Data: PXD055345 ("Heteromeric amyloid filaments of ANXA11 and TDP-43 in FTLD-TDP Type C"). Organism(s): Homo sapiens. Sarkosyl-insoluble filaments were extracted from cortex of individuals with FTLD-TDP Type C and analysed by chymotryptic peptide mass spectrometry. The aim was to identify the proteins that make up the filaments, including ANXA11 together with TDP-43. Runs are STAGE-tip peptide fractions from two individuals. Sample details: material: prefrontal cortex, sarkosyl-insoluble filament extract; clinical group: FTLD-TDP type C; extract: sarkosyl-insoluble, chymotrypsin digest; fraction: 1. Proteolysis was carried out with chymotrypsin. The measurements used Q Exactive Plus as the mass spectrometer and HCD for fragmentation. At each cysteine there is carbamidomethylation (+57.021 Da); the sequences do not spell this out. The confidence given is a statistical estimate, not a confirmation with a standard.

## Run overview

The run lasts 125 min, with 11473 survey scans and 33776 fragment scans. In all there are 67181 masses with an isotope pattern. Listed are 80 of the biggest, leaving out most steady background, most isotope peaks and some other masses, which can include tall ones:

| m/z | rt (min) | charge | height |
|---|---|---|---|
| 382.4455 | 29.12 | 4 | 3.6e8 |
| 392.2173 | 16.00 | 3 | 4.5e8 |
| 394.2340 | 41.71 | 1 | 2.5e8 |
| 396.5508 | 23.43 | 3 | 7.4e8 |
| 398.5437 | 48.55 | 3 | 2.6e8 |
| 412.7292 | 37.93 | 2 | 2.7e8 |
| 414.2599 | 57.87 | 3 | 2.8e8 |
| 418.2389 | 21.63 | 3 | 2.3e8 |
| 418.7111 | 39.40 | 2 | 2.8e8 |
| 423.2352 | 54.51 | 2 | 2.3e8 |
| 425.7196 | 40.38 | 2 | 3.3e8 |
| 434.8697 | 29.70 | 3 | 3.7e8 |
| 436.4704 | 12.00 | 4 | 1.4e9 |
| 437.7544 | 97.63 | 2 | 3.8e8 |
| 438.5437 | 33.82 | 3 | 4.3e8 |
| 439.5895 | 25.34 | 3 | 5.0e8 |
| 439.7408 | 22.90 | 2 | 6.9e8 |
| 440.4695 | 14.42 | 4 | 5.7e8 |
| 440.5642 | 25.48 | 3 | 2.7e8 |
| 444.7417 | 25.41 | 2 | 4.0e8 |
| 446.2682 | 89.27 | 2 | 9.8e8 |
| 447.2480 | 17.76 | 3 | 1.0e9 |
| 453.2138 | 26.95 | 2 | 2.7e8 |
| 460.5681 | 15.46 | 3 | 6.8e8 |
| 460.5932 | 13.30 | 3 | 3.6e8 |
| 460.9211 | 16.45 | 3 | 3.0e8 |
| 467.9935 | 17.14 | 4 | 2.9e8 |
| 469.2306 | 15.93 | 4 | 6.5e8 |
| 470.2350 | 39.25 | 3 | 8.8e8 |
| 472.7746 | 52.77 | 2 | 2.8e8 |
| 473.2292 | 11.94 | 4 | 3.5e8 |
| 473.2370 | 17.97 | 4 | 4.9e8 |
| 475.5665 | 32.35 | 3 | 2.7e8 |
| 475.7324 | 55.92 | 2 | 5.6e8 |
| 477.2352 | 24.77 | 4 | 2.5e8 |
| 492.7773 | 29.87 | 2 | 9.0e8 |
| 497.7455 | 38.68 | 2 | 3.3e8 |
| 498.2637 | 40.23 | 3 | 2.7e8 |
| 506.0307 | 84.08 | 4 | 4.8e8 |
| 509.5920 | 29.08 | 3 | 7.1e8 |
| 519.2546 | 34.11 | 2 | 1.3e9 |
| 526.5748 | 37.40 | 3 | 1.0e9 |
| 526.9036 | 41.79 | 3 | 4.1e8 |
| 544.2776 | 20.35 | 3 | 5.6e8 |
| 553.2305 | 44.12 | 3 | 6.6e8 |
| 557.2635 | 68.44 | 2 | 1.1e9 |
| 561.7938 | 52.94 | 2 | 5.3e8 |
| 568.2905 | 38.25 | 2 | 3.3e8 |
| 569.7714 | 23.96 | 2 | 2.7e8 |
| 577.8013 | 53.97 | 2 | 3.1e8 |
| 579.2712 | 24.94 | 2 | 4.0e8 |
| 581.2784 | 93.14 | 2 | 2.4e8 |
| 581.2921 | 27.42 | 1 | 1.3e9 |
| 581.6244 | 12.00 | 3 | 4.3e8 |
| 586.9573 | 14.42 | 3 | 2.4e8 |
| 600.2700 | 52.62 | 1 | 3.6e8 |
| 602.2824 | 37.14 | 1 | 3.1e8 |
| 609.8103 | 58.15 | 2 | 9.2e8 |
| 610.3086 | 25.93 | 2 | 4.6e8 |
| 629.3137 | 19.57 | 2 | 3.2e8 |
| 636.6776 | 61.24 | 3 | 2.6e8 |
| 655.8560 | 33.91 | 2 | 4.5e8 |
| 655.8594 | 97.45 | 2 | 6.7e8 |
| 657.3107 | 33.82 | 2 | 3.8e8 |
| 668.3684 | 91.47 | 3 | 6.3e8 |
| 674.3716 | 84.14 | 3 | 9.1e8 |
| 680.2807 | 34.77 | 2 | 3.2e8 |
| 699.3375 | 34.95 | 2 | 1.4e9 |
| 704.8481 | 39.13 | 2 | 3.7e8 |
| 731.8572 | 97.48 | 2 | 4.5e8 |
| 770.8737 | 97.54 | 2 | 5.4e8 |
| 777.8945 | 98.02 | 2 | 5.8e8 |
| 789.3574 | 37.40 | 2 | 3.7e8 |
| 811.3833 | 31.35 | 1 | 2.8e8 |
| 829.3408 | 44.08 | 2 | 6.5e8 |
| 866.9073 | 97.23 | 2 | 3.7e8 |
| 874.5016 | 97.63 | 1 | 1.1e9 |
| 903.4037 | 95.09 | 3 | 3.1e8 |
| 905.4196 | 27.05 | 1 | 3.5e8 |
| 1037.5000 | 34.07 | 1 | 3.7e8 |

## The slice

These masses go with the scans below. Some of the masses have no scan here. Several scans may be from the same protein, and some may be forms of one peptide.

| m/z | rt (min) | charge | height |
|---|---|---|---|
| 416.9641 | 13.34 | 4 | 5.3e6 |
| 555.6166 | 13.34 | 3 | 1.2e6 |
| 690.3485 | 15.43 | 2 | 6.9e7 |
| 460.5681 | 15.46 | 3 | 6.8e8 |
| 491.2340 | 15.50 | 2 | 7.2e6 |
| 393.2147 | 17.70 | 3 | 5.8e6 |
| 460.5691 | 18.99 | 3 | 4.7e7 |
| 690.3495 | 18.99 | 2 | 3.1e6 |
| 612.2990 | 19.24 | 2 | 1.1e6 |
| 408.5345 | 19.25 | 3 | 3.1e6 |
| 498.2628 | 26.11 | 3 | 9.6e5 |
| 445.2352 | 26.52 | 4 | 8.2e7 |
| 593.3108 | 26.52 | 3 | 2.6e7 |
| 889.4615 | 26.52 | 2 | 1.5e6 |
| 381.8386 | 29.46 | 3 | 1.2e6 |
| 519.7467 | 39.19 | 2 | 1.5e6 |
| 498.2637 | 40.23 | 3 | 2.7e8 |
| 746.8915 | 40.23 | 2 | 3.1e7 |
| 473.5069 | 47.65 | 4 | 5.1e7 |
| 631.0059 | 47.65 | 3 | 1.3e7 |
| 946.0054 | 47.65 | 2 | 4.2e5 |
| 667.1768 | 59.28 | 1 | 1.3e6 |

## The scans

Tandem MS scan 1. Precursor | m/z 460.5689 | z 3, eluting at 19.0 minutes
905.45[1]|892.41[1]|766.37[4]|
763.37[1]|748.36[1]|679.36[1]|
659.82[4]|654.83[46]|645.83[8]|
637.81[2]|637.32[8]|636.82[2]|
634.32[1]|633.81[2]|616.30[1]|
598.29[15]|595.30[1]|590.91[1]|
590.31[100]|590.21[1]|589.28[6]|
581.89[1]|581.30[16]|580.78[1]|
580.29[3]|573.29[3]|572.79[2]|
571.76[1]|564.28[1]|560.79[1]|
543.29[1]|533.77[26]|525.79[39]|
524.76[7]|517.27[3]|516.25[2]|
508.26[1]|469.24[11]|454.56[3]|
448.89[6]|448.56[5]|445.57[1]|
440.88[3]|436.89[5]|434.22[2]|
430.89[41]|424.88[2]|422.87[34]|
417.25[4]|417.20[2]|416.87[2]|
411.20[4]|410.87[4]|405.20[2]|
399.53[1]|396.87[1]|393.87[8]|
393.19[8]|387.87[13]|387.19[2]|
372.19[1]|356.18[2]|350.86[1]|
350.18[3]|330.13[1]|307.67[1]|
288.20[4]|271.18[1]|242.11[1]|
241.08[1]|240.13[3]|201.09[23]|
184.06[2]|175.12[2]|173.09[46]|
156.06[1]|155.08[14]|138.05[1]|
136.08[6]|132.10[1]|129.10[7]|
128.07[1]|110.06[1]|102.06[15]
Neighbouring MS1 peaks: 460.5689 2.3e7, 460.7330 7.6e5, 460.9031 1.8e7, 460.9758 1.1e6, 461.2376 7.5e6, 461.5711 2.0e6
Candidates:
1. AEEKREGYERL: confident, 99%
Source protein: Ferritin light chain (FTL, P02792)
Interpreted peaks:
| m/z | ion |
|---|---|
| 132.10 | y1+ |
| 288.20 | y2+ |
| 637.32 | y5+ |
| 766.37 | y6+ |
| 525.79 | y8++ |
| 350.86 | y8+++ |
| 590.31 | y9++ |
| 393.87 | y9+++ |
| 654.83 | y10++ |
| 436.89 | y10+++ |
| 201.09 | b2+ |
| 330.13 | b3+ |
| 307.67 | b5++ |
| 372.19 | b6++ |
| 271.18 | y2-NH3+ |
| 748.36 | y6-H2O+ |
| 905.45 | y7-NH3+ |
| 517.27 | y8-NH3++ |
| 581.30 | y9-H2O++ |
| 645.83 | y10-H2O++ |
| 173.09 | a2+ |
| 454.56 | prec-H2O+++ |
| 387.19 | EEK internal |
| 543.29 | EEKR internal |
| 102.06 | immonium E |
| 136.08 | immonium Y |

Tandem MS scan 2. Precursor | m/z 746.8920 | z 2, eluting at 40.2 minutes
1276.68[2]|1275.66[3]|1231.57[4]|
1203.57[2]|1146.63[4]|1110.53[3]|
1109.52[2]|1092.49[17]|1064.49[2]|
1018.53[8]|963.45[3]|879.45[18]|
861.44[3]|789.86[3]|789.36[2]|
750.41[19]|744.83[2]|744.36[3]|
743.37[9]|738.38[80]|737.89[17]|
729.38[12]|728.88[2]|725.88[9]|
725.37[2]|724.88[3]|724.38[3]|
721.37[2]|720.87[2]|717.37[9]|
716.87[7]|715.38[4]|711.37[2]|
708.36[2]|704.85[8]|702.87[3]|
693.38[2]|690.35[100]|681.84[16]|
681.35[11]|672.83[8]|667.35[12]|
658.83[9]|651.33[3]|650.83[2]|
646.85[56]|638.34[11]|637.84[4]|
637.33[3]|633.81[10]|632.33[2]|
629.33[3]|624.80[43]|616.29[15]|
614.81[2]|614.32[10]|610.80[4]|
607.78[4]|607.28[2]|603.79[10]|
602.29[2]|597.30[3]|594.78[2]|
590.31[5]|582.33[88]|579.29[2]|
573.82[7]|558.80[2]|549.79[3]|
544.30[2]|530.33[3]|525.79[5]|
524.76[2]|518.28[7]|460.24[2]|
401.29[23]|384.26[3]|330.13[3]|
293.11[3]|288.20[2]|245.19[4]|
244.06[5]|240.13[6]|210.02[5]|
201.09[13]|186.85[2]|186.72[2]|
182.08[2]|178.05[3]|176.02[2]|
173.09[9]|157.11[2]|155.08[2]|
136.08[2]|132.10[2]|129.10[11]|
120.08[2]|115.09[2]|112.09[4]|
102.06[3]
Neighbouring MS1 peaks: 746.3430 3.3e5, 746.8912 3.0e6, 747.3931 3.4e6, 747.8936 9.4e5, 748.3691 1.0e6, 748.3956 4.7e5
Against scan 1, this peptide measures about 113.08 Da heavier. The peaks in common include that scan's b2+, b3+ and y1+. Moved by the same mass, divided by the ion's charge: that scan's y2+ to 401.29 (y3+ here), y5+ to 750.41 (y6+ here), y6+ to 879.45 (y7+ here), y8++ to 582.33 (y9++ here), y9++ to 646.85 (y10++ here).
Candidates:
1. AEEKREGYERLL: confident, 99%
Source protein: Ferritin light chain (FTL, P02792)
Interpreted peaks:
| m/z | ion |
|---|---|
| 132.10 | y1+ |
| 245.19 | y2+ |
| 401.29 | y3+ |
| 530.33 | y4+ |
| 693.38 | y5+ |
| 750.41 | y6+ |
| 879.45 | y7+ |
| 518.28 | y8++ |
| 582.33 | y9++ |
| 646.85 | y10++ |
| 711.37 | y11++ |
| 201.09 | b2+ |
| 330.13 | b3+ |
| 614.32 | b5+ |
| 743.37 | b6+ |
| 963.45 | b8+ |
| 1092.49 | b9+ |
| 624.80 | b10++ |
| 681.35 | b11++ |
| 384.26 | y3-NH3+ |
| 861.44 | y7-H2O+ |
| 1018.53 | y8-NH3+ |
| 1146.63 | y9-NH3+ |
| 573.82 | y9-NH3++ |
| 1275.66 | y10-NH3+ |
| 637.84 | y10-H2O++ |
| 638.34 | y10-NH3++ |
| 597.30 | b5-NH3+ |
| 1231.57 | b10-NH3+ |
| 616.29 | b10-NH3++ |
| 672.83 | b11-NH3++ |
| 173.09 | a2+ |
| 1064.49 | a9+ |
| 737.89 | prec-H2O++ |
| 738.38 | prec-NH3++ |
| 293.11 | YE internal |
| 102.06 | immonium E |
| 112.09 | immonium R-NH3 |
| 136.08 | immonium Y |

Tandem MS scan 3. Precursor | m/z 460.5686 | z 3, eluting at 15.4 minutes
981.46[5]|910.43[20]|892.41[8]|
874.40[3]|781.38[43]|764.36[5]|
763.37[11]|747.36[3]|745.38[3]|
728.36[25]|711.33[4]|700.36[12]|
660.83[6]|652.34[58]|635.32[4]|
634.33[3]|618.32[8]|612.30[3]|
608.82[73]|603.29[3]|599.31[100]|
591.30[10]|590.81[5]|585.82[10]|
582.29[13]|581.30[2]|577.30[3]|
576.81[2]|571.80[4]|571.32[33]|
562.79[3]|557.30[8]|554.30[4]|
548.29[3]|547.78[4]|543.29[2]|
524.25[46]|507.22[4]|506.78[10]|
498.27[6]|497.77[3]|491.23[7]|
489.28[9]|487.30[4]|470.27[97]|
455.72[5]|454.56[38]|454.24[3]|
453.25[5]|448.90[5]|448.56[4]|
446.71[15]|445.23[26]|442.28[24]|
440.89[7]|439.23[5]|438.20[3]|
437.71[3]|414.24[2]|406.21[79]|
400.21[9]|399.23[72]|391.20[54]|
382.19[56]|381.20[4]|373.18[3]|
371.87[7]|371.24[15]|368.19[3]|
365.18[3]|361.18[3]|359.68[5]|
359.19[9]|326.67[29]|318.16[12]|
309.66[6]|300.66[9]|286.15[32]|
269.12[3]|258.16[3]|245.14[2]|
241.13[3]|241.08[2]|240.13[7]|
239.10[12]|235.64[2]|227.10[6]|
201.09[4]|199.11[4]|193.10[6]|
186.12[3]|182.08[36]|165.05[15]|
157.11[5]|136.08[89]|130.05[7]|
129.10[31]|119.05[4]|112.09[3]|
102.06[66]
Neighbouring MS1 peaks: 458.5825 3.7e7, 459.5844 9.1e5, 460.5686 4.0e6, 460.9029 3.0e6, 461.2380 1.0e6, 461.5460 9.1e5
Candidates:
1. RELAEEKREGY: confident, 99%
Source protein: Ferritin light chain (FTL, P02792)
Interpreted peaks:
| m/z | ion |
|---|---|
| 182.08 | y1+ |
| 239.10 | y2+ |
| 524.25 | y4+ |
| 652.34 | y5+ |
| 326.67 | y5++ |
| 781.38 | y6+ |
| 391.20 | y6++ |
| 910.43 | y7+ |
| 455.72 | y7++ |
| 981.46 | y8+ |
| 491.23 | y8++ |
| 547.78 | y9++ |
| 612.30 | y10++ |
| 286.15 | b2+ |
| 399.23 | b3+ |
| 470.27 | b4+ |
| 235.64 | b4++ |
| 599.31 | b5+ |
| 728.36 | b6+ |
| 506.78 | b8++ |
| 507.22 | y4-NH3+ |
| 634.33 | y5-H2O+ |
| 635.32 | y5-NH3+ |
| 318.16 | y5-NH3++ |
| 763.37 | y6-H2O+ |
| 764.36 | y6-NH3+ |
| 382.19 | y6-H2O++ |
| 892.41 | y7-H2O+ |
| 446.71 | y7-H2O++ |
| 603.29 | y10-H2O++ |
| 269.12 | b2-NH3+ |
| 453.25 | b4-NH3+ |
| 581.30 | b5-H2O+ |
| 582.29 | b5-NH3+ |
| 711.33 | b6-NH3+ |
| 497.77 | b8-H2O++ |
| 498.27 | b8-NH3++ |
| 562.79 | b9-NH3++ |
| 590.81 | b10-H2O++ |
| 591.30 | b10-NH3++ |
| 258.16 | a2+ |
| 371.24 | a3+ |
| 442.28 | a4+ |
| 571.32 | a5+ |
| 700.36 | a6+ |
| 454.56 | prec-H2O+++ |
| 201.09 | AE internal |
| 414.24 | EKR internal |
| 543.29 | EEKR internal |
| 102.06 | immonium E |
| 112.09 | immonium R-NH3 |
| 136.08 | immonium Y |

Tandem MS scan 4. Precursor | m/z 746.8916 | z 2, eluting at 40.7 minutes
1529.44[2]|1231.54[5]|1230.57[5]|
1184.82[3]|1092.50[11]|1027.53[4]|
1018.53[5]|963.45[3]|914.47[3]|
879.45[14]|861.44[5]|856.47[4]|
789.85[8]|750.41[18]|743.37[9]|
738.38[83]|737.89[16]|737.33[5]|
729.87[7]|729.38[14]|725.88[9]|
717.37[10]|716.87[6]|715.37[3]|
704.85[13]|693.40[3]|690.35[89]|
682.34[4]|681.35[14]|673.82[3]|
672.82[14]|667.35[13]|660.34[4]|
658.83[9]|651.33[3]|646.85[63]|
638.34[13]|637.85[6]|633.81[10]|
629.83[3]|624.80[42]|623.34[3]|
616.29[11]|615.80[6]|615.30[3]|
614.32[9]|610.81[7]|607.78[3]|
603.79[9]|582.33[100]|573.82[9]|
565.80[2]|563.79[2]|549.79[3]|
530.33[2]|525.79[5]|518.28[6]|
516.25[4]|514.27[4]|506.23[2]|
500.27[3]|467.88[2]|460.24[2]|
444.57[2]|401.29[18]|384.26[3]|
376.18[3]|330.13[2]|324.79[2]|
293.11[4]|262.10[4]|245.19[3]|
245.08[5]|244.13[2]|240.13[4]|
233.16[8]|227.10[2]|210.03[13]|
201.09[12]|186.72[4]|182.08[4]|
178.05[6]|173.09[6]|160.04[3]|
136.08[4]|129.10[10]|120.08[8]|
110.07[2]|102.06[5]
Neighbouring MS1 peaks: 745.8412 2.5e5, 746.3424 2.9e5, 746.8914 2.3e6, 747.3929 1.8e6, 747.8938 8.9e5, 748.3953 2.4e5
Same precursor as scan 2. The peaks in common include that scan's y3+, y4+, y5+, y6+, y7+, y8++, y9++ and y10++.
Candidates:
1. AEEKREGYERLL: confident, 99%
Source protein: Ferritin light chain (FTL, P02792)
Interpreted peaks:
| m/z | ion |
|---|---|
| 245.19 | y2+ |
| 401.29 | y3+ |
| 530.33 | y4+ |
| 693.40 | y5+ |
| 750.41 | y6+ |
| 879.45 | y7+ |
| 518.28 | y8++ |
| 582.33 | y9++ |
| 646.85 | y10++ |
| 201.09 | b2+ |
| 743.37 | b6+ |
| 963.45 | b8+ |
| 1092.50 | b9+ |
| 624.80 | b10++ |
| 681.35 | b11++ |
| 384.26 | y3-NH3+ |
| 861.44 | y7-H2O+ |
| 1018.53 | y8-NH3+ |
| 573.82 | y9-NH3++ |
| 637.85 | y10-H2O++ |
| 638.34 | y10-NH3++ |
| 615.80 | b10-H2O++ |
| 616.29 | b10-NH3++ |
| 672.82 | b11-NH3++ |
| 173.09 | a2+ |
| 715.37 | a6+ |
| 737.89 | prec-H2O++ |
| 738.38 | prec-NH3++ |
| 293.11 | YE internal |
| 102.06 | immonium E |
| 136.08 | immonium Y |

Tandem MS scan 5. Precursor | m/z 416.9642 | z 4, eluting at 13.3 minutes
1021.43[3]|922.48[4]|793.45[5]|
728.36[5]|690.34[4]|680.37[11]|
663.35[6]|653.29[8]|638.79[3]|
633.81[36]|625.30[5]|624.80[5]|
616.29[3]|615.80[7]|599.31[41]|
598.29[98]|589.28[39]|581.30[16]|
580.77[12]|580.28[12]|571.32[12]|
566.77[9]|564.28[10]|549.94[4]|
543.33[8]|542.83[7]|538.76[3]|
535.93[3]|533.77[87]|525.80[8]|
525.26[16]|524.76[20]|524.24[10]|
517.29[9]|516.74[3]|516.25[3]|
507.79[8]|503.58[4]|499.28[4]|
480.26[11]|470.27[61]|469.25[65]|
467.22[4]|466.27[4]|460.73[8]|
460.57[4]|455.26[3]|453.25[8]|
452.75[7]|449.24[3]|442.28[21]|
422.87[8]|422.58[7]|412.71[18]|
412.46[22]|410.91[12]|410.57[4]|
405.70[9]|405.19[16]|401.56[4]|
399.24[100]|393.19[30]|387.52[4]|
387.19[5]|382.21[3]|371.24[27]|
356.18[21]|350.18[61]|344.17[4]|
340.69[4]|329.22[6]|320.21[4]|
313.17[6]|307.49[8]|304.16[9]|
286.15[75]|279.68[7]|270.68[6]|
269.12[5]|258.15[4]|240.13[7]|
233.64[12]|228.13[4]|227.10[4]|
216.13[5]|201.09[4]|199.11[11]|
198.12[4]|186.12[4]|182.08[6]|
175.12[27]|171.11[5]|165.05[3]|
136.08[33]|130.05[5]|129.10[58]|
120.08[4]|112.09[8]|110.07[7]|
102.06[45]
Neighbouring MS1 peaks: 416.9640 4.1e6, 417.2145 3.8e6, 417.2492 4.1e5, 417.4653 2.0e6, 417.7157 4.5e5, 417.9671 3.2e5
Against scan 3, this peptide measures about 285.14 Da heavier. The peaks in common include scan 3's b2+, b3+, b4+, b5+ and b6+. Moved by the same mass, divided by the ion's charge: scan 3's y1+ to 467.22 (y3+ here), y2+ to 524.24 (y4+ here), y5++ to 469.25 (y7++ here), y6++ to 533.77 (y8++ here), y7++ to 598.29 (y9++ here).
Candidates:
1. RELAEEKREGYER: confident, 99%
Source protein: Ferritin light chain (FTL, P02792)
Interpreted peaks:
| m/z | ion |
|---|---|
| 175.12 | y1+ |
| 304.16 | y2+ |
| 467.22 | y3+ |
| 524.24 | y4+ |
| 653.29 | y5+ |
| 405.19 | y6++ |
| 469.25 | y7++ |
| 313.17 | y7+++ |
| 533.77 | y8++ |
| 356.18 | y8+++ |
| 598.29 | y9++ |
| 633.81 | y10++ |
| 422.87 | y10+++ |
| 690.34 | y11++ |
| 460.57 | y11+++ |
| 503.58 | y12+++ |
| 286.15 | b2+ |
| 399.24 | b3+ |
| 470.27 | b4+ |
| 599.31 | b5+ |
| 728.36 | b6+ |
| 460.73 | y7-NH3++ |
| 524.76 | y8-H2O++ |
| 525.26 | y8-NH3++ |
| 589.28 | y9-H2O++ |
| 624.80 | y10-H2O++ |
| 625.30 | y10-NH3++ |
| 269.12 | b2-NH3+ |
| 382.21 | b3-NH3+ |
| 453.25 | b4-NH3+ |
| 581.30 | b5-H2O+ |
| 258.15 | a2+ |
| 371.24 | a3+ |
| 442.28 | a4+ |
| 571.32 | a5+ |
| 412.46 | prec-H2O++++ |
| 412.71 | prec-NH3++++ |
| 201.09 | AE internal |
| 387.19 | EEK internal |
| 102.06 | immonium E |
| 112.09 | immonium R-NH3 |
| 136.08 | immonium Y |

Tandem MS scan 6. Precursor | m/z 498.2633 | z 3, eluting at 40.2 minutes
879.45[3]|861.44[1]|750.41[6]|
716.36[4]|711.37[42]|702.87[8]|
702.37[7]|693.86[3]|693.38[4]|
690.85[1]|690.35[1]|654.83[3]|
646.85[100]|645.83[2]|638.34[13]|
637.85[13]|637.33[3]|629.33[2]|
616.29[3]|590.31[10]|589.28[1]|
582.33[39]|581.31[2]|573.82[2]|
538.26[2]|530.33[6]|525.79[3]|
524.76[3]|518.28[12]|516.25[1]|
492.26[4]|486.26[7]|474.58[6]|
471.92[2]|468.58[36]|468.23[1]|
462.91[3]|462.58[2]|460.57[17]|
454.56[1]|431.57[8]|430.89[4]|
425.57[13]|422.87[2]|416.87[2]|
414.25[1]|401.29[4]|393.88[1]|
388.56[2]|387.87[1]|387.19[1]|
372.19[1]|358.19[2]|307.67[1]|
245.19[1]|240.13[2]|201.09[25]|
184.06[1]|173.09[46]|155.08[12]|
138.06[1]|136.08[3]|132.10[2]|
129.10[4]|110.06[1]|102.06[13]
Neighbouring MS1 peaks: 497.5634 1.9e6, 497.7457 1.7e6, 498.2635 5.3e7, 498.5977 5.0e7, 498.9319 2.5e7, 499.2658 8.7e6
The same neutral mass as scan 4, in a different charge state. Recurring here: that scan's y2+, y3+, y4+, y6+, y7+, y8++, y9++ and y10++.
Candidates:
1. AEEKREGYERLL: confident, 99%
Source protein: Ferritin light chain (FTL, P02792)
Interpreted peaks:
| m/z | ion |
|---|---|
| 132.10 | y1+ |
| 245.19 | y2+ |
| 401.29 | y3+ |
| 530.33 | y4+ |
| 750.41 | y6+ |
| 879.45 | y7+ |
| 518.28 | y8++ |
| 582.33 | y9++ |
| 388.56 | y9+++ |
| 646.85 | y10++ |
| 431.57 | y10+++ |
| 711.37 | y11++ |
| 474.58 | y11+++ |
| 201.09 | b2+ |
| 307.67 | b5++ |
| 372.19 | b6++ |
| 861.44 | y7-H2O+ |
| 573.82 | y9-NH3++ |
| 637.85 | y10-H2O++ |
| 638.34 | y10-NH3++ |
| 702.37 | y11-H2O++ |
| 616.29 | b10-NH3++ |
| 173.09 | a2+ |
| 492.26 | prec-H2O+++ |
| 387.19 | EEK internal |
| 414.25 | EKR internal |
| 102.06 | immonium E |
| 136.08 | immonium Y |
| 702.87 | y11-H2O++ isotope |

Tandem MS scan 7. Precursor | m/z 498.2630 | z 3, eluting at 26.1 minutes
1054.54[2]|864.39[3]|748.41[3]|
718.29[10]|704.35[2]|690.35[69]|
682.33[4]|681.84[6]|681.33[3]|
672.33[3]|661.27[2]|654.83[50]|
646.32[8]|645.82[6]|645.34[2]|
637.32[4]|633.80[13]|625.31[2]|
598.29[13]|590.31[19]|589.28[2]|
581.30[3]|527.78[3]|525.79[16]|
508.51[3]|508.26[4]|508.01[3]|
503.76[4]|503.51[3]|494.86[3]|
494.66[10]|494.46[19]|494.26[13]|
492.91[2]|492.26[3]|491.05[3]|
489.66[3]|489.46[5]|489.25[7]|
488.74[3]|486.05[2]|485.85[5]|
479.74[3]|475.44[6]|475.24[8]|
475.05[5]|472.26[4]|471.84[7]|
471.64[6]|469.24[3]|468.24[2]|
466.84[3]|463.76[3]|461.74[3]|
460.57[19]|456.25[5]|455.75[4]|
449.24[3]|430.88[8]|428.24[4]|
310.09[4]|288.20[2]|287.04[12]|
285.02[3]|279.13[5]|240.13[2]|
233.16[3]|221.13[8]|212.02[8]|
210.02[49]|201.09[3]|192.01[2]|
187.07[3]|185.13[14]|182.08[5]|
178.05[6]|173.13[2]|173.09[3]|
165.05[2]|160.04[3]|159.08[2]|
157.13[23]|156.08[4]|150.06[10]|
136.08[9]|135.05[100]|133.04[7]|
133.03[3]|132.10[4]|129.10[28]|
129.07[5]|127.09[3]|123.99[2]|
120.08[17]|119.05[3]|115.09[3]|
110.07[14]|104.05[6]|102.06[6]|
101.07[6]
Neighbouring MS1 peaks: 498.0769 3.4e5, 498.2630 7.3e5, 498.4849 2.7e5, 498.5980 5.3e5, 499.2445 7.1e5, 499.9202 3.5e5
Relative to scan 1, this peptide measures about 113.08 Da heavier. Recurring here: that scan's y1+, y2+, y8++, y9++ and y10++.
Candidates:
1. LAEEKREGYERL: confident, 99%
Source protein: Ferritin light chain (FTL, P02792)
Interpreted peaks:
| m/z | ion |
|---|---|
| 132.10 | y1+ |
| 288.20 | y2+ |
| 461.74 | y7++ |
| 525.79 | y8++ |
| 590.31 | y9++ |
| 654.83 | y10++ |
| 690.35 | y11++ |
| 460.57 | y11+++ |
| 185.13 | b2+ |
| 581.30 | y9-H2O++ |
| 645.82 | y10-H2O++ |
| 646.32 | y10-NH3++ |
| 672.33 | b11-H2O++ |
| 157.13 | a2+ |
| 492.26 | prec-H2O+++ |
| 102.06 | immonium E |
| 136.08 | immonium Y |

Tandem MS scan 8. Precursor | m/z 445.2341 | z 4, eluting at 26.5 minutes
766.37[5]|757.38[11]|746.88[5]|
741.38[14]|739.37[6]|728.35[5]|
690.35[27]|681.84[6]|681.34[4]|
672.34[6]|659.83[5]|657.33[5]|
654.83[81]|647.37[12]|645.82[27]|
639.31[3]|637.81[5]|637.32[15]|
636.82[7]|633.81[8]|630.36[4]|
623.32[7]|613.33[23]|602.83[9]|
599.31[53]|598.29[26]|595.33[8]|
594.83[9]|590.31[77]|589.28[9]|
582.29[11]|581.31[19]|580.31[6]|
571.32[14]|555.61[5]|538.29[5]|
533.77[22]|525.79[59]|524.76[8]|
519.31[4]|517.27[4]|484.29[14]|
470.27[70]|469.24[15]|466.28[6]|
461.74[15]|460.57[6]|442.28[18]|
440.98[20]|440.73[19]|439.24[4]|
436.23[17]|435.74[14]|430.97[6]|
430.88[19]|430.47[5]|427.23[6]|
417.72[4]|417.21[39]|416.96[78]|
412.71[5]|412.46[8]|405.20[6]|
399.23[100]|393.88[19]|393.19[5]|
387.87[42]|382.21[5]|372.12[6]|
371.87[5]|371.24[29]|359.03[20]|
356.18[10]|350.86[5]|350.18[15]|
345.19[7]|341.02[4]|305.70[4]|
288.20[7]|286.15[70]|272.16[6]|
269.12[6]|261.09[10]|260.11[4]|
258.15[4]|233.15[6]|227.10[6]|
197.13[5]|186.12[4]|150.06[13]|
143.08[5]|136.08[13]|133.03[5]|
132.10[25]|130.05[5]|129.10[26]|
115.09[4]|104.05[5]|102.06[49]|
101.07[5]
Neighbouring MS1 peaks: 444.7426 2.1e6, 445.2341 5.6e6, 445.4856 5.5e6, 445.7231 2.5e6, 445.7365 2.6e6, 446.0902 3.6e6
Relative to scan 5, this peptide measures about 113.08 Da heavier. Recurring here: scan 5's b2+, b3+, b4+, b5+ and b6+. Shifted by that mass, divided by the ion's charge: scan 5's y1+ to 288.20 (y2+ here), y3+ to 580.31 (y4+ here), y4+ to 637.32 (y5+ here), y5+ to 766.37 (y6+ here), y6++ to 461.74 (y7++ here).
Candidates:
1. RELAEEKREGYERL: confident, 99%
Source protein: Ferritin light chain (FTL, P02792)
Interpreted peaks:
| m/z | ion |
|---|---|
| 132.10 | y1+ |
| 288.20 | y2+ |
| 580.31 | y4+ |
| 637.32 | y5+ |
| 766.37 | y6+ |
| 461.74 | y7++ |
| 525.79 | y8++ |
| 350.86 | y8+++ |
| 590.31 | y9++ |
| 393.88 | y9+++ |
| 654.83 | y10++ |
| 690.35 | y11++ |
| 460.57 | y11+++ |
| 746.88 | y12++ |
| 286.15 | b2+ |
| 399.23 | b3+ |
| 470.27 | b4+ |
| 599.31 | b5+ |
| 728.35 | b6+ |
| 681.34 | b11++ |
| 517.27 | y8-NH3++ |
| 645.82 | y10-H2O++ |
| 681.84 | y11-NH3++ |
| 269.12 | b2-NH3+ |
| 382.21 | b3-NH3+ |
| 581.31 | b5-H2O+ |
| 672.34 | b11-H2O++ |
| 258.15 | a2+ |
| 371.24 | a3+ |
| 442.28 | a4+ |
| 571.32 | a5+ |
| 440.73 | prec-H2O++++ |
| 440.98 | prec-NH3++++ |
| 102.06 | immonium E |
| 136.08 | immonium Y |

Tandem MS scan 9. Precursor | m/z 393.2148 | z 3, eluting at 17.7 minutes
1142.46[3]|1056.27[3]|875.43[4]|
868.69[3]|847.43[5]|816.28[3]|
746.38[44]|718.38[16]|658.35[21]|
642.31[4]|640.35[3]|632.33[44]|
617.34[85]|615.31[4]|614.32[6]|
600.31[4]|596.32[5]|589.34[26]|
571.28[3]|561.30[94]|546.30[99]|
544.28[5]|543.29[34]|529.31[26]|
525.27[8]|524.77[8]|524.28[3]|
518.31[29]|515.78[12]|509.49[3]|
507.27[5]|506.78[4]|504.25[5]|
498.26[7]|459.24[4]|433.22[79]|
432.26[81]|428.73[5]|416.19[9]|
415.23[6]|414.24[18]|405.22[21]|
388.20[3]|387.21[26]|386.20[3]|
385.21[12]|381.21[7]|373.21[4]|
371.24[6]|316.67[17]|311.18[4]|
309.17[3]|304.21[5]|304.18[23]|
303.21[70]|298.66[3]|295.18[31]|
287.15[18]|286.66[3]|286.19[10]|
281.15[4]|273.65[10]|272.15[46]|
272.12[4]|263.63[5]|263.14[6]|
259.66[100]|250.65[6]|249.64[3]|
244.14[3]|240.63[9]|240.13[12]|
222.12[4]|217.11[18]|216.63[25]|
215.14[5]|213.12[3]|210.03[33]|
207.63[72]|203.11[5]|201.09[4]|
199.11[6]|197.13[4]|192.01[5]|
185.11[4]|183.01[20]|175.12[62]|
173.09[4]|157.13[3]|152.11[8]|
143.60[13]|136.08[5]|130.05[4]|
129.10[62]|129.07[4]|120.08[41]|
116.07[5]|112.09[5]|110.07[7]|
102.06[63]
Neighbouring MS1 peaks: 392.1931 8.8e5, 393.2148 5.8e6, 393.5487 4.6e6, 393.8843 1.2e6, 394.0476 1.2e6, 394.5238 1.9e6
Candidates:
1. FRELAEEKR: confident, 99%
Source protein: Ferritin light chain (FTL, P02792)
Interpreted peaks:
| m/z | ion |
|---|---|
| 175.12 | y1+ |
| 303.21 | y2+ |
| 152.11 | y2++ |
| 432.26 | y3+ |
| 216.63 | y3++ |
| 561.30 | y4+ |
| 281.15 | y4++ |
| 632.33 | y5+ |
| 316.67 | y5++ |
| 373.21 | y6++ |
| 515.78 | y8++ |
| 304.18 | b2+ |
| 433.22 | b3+ |
| 217.11 | b3++ |
| 546.30 | b4+ |
| 273.65 | b4++ |
| 617.34 | b5+ |
| 309.17 | b5++ |
| 746.38 | b6+ |
| 875.43 | b7+ |
| 286.19 | y2-NH3+ |
| 143.60 | y2-NH3++ |
| 414.24 | y3-H2O+ |
| 415.23 | y3-NH3+ |
| 207.63 | y3-H2O++ |
| 543.29 | y4-H2O+ |
| 272.15 | y4-H2O++ |
| 614.32 | y5-H2O+ |
| 615.31 | y5-NH3+ |
| 428.73 | y7-H2O++ |
| 506.78 | y8-H2O++ |
| 507.27 | y8-NH3++ |
| 287.15 | b2-NH3+ |
| 416.19 | b3-NH3+ |
| 600.31 | b5-NH3+ |
| 405.22 | a3+ |
| 518.31 | a4+ |
| 589.34 | a5+ |
| 718.38 | a6+ |
| 847.43 | a7+ |
| 387.21 | prec-H2O+++ |
| 173.09 | AE-CO internal |
| 201.09 | AE internal |
| 102.06 | immonium E |
| 112.09 | immonium R-NH3 |
| 120.08 | immonium F |

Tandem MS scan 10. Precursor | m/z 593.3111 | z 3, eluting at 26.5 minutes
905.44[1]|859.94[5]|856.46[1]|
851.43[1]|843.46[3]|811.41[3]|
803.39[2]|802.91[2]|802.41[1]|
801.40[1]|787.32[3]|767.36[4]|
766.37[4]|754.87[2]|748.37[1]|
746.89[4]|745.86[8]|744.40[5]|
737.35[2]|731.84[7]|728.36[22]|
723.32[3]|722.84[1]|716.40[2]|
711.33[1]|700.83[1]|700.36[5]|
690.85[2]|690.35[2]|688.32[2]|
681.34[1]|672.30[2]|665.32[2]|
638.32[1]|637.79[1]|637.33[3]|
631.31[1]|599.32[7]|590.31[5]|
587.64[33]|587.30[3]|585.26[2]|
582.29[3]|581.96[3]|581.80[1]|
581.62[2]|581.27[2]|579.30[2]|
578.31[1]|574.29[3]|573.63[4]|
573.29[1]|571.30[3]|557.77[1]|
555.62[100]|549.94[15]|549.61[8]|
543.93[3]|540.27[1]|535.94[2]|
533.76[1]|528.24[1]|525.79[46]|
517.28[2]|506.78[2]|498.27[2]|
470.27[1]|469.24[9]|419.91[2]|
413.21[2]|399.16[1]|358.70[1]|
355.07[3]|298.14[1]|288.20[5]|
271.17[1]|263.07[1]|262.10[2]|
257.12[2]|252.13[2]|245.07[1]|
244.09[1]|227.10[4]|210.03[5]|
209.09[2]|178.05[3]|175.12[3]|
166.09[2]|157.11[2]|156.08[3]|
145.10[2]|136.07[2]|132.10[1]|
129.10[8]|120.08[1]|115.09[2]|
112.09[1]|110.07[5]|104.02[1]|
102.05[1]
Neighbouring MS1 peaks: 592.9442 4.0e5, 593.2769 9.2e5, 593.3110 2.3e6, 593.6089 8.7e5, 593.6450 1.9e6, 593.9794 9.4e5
Same neutral mass as scan 8, in a different charge state and at about the same time. Recurring here: scan 8's y1+, y2+, y5+, y6+, y8++, y9++, y11++ and y12++.
Candidates:
1. RELAEEKREGYERL: confident, 99%
Source protein: Ferritin light chain (FTL, P02792)
Interpreted peaks:
| m/z | ion |
|---|---|
| 132.10 | y1+ |
| 288.20 | y2+ |
| 637.33 | y5+ |
| 766.37 | y6+ |
| 525.79 | y8++ |
| 590.31 | y9++ |
| 690.35 | y11++ |
| 746.89 | y12++ |
| 811.41 | y13++ |
| 470.27 | b4+ |
| 599.32 | b5+ |
| 728.36 | b6+ |
| 856.46 | b7+ |
| 506.78 | b8++ |
| 571.30 | b9++ |
| 681.34 | b11++ |
| 745.86 | b12++ |
| 271.17 | y2-NH3+ |
| 748.37 | y6-H2O+ |
| 905.44 | y7-NH3+ |
| 517.28 | y8-NH3++ |
| 581.80 | y9-NH3++ |
| 802.41 | y13-H2O++ |
| 802.91 | y13-NH3++ |
| 582.29 | b5-NH3+ |
| 711.33 | b6-NH3+ |
| 498.27 | b8-NH3++ |
| 737.35 | b12-NH3++ |
| 700.36 | a6+ |
| 587.30 | prec-H2O+++ |
| 587.64 | prec-NH3+++ |
| 102.05 | immonium E |
| 112.09 | immonium R-NH3 |
| 136.07 | immonium Y |
| 690.85 | y11++ isotope |

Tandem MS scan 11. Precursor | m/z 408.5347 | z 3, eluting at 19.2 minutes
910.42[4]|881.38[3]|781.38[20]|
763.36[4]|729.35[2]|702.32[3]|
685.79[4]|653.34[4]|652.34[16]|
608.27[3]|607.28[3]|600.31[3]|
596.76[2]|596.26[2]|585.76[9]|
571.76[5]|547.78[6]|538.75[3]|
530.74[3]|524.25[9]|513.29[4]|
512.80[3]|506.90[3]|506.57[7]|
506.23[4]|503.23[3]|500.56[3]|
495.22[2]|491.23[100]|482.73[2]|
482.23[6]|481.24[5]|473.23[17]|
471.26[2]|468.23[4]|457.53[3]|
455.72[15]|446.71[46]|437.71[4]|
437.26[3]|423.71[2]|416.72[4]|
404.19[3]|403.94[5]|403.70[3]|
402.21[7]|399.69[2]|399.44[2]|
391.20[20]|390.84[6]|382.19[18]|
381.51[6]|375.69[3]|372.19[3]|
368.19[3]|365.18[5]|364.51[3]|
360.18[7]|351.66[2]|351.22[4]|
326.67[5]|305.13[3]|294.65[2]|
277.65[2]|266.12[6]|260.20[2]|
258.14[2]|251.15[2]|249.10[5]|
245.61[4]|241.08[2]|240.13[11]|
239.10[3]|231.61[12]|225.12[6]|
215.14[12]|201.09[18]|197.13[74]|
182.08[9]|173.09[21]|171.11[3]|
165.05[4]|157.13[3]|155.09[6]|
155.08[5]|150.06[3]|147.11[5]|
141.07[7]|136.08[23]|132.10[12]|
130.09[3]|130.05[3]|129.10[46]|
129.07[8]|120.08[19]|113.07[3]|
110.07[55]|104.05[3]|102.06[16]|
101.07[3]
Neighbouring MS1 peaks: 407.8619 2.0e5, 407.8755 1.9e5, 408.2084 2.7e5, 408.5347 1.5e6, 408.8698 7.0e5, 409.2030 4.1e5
Compared with scan 3, this peptide measures about 156.10 Da lighter. Shared peaks include scan 3's y4+, y5+, y5++, y6+, y6++, y7++, y8++ and y9++.
Candidates:
1. ELAEEKREGY: confident, 99%
Source protein: Ferritin light chain (FTL, P02792)
Interpreted peaks:
| m/z | ion |
|---|---|
| 182.08 | y1+ |
| 239.10 | y2+ |
| 524.25 | y4+ |
| 652.34 | y5+ |
| 326.67 | y5++ |
| 781.38 | y6+ |
| 391.20 | y6++ |
| 455.72 | y7++ |
| 491.23 | y8++ |
| 547.78 | y9++ |
| 506.23 | y4-H2O+ |
| 382.19 | y6-H2O++ |
| 446.71 | y7-H2O++ |
| 482.23 | y8-H2O++ |
| 225.12 | b2-H2O+ |
| 102.06 | a1+ |
| 215.14 | a2+ |
| 471.26 | KREG internal |
| 136.08 | immonium Y |

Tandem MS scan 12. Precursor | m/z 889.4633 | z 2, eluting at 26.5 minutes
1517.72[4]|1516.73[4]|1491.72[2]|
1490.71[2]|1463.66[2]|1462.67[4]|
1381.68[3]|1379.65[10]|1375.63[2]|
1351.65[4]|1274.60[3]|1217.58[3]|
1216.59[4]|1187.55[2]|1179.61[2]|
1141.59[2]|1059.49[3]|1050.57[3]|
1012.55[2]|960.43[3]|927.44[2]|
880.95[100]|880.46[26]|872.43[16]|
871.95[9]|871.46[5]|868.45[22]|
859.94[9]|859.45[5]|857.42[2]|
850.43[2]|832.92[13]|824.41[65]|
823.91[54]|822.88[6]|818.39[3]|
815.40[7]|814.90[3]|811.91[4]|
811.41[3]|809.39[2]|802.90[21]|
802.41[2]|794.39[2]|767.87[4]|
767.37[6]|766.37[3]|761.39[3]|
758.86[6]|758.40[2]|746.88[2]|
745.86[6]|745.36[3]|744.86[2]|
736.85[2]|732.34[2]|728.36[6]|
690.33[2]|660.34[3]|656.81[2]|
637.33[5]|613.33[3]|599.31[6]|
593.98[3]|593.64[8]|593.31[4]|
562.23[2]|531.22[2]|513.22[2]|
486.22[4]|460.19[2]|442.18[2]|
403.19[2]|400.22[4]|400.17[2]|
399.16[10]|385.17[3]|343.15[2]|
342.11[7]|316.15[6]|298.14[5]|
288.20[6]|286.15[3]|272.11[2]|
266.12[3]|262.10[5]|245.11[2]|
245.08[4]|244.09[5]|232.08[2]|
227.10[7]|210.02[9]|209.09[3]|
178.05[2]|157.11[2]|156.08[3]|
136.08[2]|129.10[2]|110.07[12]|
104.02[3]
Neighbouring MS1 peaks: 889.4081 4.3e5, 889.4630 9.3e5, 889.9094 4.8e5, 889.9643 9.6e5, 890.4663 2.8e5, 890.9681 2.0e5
Same neutral mass as scan 10, at another charge and at about the same time. The peaks in common include that scan's b5+, b6+, b12++, y2+, y5+, y6+, y12++ and y13++.
Candidates:
1. RELAEEKREGYERL: confident, 99%
Source protein: Ferritin light chain (FTL, P02792)
Interpreted peaks:
| m/z | ion |
|---|---|
| 288.20 | y2+ |
| 637.33 | y5+ |
| 766.37 | y6+ |
| 1050.57 | y8+ |
| 1179.61 | y9+ |
| 746.88 | y12++ |
| 811.41 | y13++ |
| 286.15 | b2+ |
| 599.31 | b5+ |
| 728.36 | b6+ |
| 1012.55 | b8+ |
| 1141.59 | b9+ |
| 1490.71 | b12+ |
| 745.86 | b12++ |
| 823.91 | b13++ |
| 400.22 | y3-NH3+ |
| 802.41 | y13-H2O++ |
| 802.90 | y13-NH3++ |
| 736.85 | b12-H2O++ |
| 814.90 | b13-H2O++ |
| 815.40 | b13-NH3++ |
| 880.46 | prec-H2O++ |
| 880.95 | prec-NH3++ |
| 136.08 | immonium Y |
| 824.41 | b13++ isotope |
| 1491.72 | b12+ isotope |

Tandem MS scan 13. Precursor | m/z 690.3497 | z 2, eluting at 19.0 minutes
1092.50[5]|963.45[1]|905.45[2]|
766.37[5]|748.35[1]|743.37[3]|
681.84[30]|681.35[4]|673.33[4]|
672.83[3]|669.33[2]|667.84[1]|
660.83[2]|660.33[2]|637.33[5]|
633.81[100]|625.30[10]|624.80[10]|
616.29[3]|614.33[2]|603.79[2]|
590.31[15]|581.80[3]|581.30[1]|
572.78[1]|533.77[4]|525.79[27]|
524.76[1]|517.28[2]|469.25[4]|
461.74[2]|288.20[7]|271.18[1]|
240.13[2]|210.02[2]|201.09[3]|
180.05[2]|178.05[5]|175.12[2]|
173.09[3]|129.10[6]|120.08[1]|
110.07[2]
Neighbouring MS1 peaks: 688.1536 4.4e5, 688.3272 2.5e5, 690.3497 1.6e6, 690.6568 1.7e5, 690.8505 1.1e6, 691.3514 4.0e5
Same neutral mass as scan 1, at another charge and at about the same time. Shared peaks include that scan's b2+, y2+, y5+, y6+, y8++ and y9++.
Candidates:
1. AEEKREGYERL: confident, 99%
Source protein: Ferritin light chain (FTL, P02792)
Interpreted peaks:
| m/z | ion |
|---|---|
| 288.20 | y2+ |
| 637.33 | y5+ |
| 766.37 | y6+ |
| 461.74 | y7++ |
| 525.79 | y8++ |
| 590.31 | y9++ |
| 201.09 | b2+ |
| 614.33 | b5+ |
| 743.37 | b6+ |
| 963.45 | b8+ |
| 1092.50 | b9+ |
| 624.80 | b10++ |
| 271.18 | y2-NH3+ |
| 905.45 | y7-NH3+ |
| 517.28 | y8-NH3++ |
| 581.30 | y9-H2O++ |
| 581.80 | y9-NH3++ |
| 616.29 | b10-NH3++ |
| 173.09 | a2+ |
| 681.35 | prec-H2O++ |
| 681.84 | prec-NH3++ |

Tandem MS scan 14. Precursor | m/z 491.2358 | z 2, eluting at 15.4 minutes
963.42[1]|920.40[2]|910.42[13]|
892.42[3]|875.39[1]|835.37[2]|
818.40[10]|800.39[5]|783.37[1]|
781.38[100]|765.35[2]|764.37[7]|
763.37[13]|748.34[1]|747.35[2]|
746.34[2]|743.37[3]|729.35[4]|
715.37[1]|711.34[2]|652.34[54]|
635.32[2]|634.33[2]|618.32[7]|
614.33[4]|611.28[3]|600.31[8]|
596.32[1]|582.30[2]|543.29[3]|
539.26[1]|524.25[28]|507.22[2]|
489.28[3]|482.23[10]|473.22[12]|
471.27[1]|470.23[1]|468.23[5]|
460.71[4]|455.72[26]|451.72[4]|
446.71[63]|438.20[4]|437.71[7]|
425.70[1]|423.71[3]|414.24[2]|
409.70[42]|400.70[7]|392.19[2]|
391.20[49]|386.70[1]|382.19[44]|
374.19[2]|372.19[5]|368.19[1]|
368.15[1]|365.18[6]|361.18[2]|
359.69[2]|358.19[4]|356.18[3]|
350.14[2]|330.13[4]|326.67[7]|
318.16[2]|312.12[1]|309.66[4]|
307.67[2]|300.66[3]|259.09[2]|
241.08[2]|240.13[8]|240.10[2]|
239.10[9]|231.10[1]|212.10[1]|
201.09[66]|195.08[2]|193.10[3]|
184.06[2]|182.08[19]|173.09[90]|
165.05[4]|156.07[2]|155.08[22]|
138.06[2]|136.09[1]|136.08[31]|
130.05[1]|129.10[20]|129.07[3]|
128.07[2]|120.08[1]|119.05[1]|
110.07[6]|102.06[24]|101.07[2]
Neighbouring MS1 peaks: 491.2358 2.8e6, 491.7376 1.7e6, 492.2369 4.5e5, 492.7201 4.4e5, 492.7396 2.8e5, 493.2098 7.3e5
Compared with scan 11, the neutral mass is about 242.13 Da lighter. Shared peaks include scan 11's y1+, y2+, y4+, y5+, y5++, y6+, y6++ and y7++.
Candidates:
1. AEEKREGY: confident, 99%
Source protein: Ferritin light chain (FTL, P02792)
Interpreted peaks:
| m/z | ion |
|---|---|
| 182.08 | y1+ |
| 239.10 | y2+ |
| 368.15 | y3+ |
| 524.25 | y4+ |
| 652.34 | y5+ |
| 326.67 | y5++ |
| 781.38 | y6+ |
| 391.20 | y6++ |
| 910.42 | y7+ |
| 455.72 | y7++ |
| 201.09 | b2+ |
| 330.13 | b3+ |
| 614.33 | b5+ |
| 307.67 | b5++ |
| 743.37 | b6+ |
| 372.19 | b6++ |
| 800.39 | b7+ |
| 400.70 | b7++ |
| 350.14 | y3-H2O+ |
| 507.22 | y4-NH3+ |
| 634.33 | y5-H2O+ |
| 635.32 | y5-NH3+ |
| 318.16 | y5-NH3++ |
| 763.37 | y6-H2O+ |
| 382.19 | y6-H2O++ |
| 892.42 | y7-H2O+ |
| 446.71 | y7-H2O++ |
| 312.12 | b3-H2O+ |
| 596.32 | b5-H2O+ |
| 783.37 | b7-NH3+ |
| 173.09 | a2+ |
| 715.37 | a6+ |
| 482.23 | prec-H2O++ |
| 231.10 | EE-CO internal |
| 241.08 | EE-H2O internal |
| 259.09 | EE internal |
| 414.24 | EKR internal |
| 471.27 | KREG internal |
| 543.29 | EEKR internal |
| 102.06 | immonium E |
| 136.08 | immonium Y |

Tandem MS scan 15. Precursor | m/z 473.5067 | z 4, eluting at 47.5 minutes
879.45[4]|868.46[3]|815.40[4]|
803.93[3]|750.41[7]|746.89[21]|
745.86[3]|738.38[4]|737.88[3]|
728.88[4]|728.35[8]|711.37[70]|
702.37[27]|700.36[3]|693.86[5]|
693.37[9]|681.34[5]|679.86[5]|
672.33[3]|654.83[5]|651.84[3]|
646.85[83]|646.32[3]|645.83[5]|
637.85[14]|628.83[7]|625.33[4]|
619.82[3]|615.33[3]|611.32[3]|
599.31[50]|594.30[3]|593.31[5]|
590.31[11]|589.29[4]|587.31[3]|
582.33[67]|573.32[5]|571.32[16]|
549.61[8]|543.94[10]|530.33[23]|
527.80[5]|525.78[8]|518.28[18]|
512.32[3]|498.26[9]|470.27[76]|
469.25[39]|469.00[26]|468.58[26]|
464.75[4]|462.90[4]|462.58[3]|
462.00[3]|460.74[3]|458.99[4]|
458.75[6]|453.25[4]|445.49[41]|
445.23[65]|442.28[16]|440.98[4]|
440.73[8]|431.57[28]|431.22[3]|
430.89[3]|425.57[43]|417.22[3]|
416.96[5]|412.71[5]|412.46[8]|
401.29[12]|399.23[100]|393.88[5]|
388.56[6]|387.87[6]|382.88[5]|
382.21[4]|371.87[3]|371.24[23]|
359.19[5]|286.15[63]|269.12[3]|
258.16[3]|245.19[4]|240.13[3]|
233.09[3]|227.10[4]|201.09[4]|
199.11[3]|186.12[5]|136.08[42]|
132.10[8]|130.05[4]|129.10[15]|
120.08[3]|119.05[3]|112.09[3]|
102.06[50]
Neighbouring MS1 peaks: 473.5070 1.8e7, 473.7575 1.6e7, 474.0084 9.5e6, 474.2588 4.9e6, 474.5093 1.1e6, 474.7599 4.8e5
Against scan 12, this peptide measures about 113.09 Da heavier. The peaks in common include that scan's b2+, b5+, b6+ and b12++. Moved by the same mass: that scan's y2+ to 401.29 (y3+ here), y5+ to 750.41 (y6+ here).
Candidates:
1. RELAEEKREGYERLL: confident, 99%
Source protein: Ferritin light chain (FTL, P02792)
Interpreted peaks:
| m/z | ion |
|---|---|
| 132.10 | y1+ |
| 245.19 | y2+ |
| 401.29 | y3+ |
| 530.33 | y4+ |
| 750.41 | y6+ |
| 518.28 | y8++ |
| 582.33 | y9++ |
| 388.56 | y9+++ |
| 646.85 | y10++ |
| 431.57 | y10+++ |
| 711.37 | y11++ |
| 746.89 | y12++ |
| 498.26 | y12+++ |
| 286.15 | b2+ |
| 399.23 | b3+ |
| 470.27 | b4+ |
| 599.31 | b5+ |
| 728.35 | b6+ |
| 681.34 | b11++ |
| 745.86 | b12++ |
| 549.61 | b13+++ |
| 512.32 | y4-H2O+ |
| 637.85 | y10-H2O++ |
| 702.37 | y11-H2O++ |
| 737.88 | y12-H2O++ |
| 738.38 | y12-NH3++ |
| 269.12 | b2-NH3+ |
| 382.21 | b3-NH3+ |
| 453.25 | b4-NH3+ |
| 672.33 | b11-H2O++ |
| 815.40 | b13-NH3++ |
| 258.16 | a2+ |
| 371.24 | a3+ |
| 442.28 | a4+ |
| 571.32 | a5+ |
| 700.36 | a6+ |
| 469.00 | prec-H2O++++ |
| 469.25 | prec-NH3++++ |
| 201.09 | AE internal |
| 102.06 | immonium E |
| 112.09 | immonium R-NH3 |
| 136.08 | immonium Y |

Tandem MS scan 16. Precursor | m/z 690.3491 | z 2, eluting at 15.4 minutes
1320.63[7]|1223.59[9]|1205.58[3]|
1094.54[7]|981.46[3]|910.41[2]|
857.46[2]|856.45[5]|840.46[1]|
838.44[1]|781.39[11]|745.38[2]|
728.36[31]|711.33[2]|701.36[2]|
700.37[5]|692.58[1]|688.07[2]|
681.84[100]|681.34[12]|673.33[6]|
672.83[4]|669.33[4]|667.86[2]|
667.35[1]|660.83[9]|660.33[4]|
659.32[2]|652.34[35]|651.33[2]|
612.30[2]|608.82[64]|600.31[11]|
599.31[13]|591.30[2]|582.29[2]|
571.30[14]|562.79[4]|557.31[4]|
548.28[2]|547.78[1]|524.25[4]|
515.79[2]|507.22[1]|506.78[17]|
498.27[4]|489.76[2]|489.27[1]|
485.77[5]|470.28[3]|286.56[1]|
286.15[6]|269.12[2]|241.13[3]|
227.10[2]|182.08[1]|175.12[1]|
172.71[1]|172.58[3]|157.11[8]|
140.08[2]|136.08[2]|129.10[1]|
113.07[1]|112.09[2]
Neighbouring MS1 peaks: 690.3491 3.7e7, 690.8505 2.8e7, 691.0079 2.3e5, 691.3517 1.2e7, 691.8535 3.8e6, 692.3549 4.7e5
Same neutral mass as scan 3, at another charge and at about the same time. The peaks in common include that scan's y1+, y4+, y5+, y6+, y7+, y8+, y9++ and y10++.
Candidates:
1. RELAEEKREGY: confident, 99%
Source protein: Ferritin light chain (FTL, P02792)
Interpreted peaks:
| m/z | ion |
|---|---|
| 182.08 | y1+ |
| 524.25 | y4+ |
| 652.34 | y5+ |
| 781.39 | y6+ |
| 910.41 | y7+ |
| 981.46 | y8+ |
| 1094.54 | y9+ |
| 547.78 | y9++ |
| 1223.59 | y10+ |
| 612.30 | y10++ |
| 286.15 | b2+ |
| 470.28 | b4+ |
| 599.31 | b5+ |
| 728.36 | b6+ |
| 856.45 | b7+ |
| 506.78 | b8++ |
| 571.30 | b9++ |
| 507.22 | y4-NH3+ |
| 1205.58 | y10-H2O+ |
| 269.12 | b2-NH3+ |
| 582.29 | b5-NH3+ |
| 711.33 | b6-NH3+ |
| 838.44 | b7-H2O+ |
| 498.27 | b8-NH3++ |
| 562.79 | b9-NH3++ |
| 591.30 | b10-NH3++ |
| 700.37 | a6+ |
| 681.34 | prec-H2O++ |
| 681.84 | prec-NH3++ |
| 112.09 | immonium R-NH3 |
| 136.08 | immonium Y |
| 548.28 | y9++ isotope |

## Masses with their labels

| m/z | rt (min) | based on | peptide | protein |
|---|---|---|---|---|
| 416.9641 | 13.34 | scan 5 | RELAEEKREGYER | FTL |
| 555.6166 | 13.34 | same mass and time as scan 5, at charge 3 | RELAEEKREGYER | FTL |
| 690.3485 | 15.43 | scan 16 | RELAEEKREGY | FTL |
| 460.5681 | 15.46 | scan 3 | RELAEEKREGY | FTL |
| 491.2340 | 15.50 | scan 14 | AEEKREGY | FTL |
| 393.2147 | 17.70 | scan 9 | FRELAEEKR | FTL |
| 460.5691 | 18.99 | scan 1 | AEEKREGYERL | FTL |
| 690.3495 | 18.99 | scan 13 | AEEKREGYERL | FTL |
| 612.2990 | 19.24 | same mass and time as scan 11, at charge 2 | ELAEEKREGY | FTL |
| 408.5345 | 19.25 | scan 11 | ELAEEKREGY | FTL |
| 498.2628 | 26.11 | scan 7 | LAEEKREGYERL | FTL |
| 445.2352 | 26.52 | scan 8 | RELAEEKREGYERL | FTL |
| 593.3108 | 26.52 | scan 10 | RELAEEKREGYERL | FTL |
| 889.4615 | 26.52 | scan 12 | RELAEEKREGYERL | FTL |
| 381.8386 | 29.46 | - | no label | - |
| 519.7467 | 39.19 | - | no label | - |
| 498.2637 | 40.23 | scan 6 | AEEKREGYERLL | FTL |
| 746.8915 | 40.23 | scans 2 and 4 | AEEKREGYERLL | FTL |
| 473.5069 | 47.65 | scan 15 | RELAEEKREGYERLL | FTL |
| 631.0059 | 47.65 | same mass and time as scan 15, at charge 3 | RELAEEKREGYERLL | FTL |
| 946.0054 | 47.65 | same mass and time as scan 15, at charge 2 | RELAEEKREGYERLL | FTL |
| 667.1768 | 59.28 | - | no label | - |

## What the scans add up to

- Scans 1, 2, 3, 4, 5, 6, 7, 8, 9, 10, 11, 12, 13, 14, 15 and 16: 10 peptides of Ferritin light chain (FTL, P02792). These scans cover residues 52-67 of its 175 residues.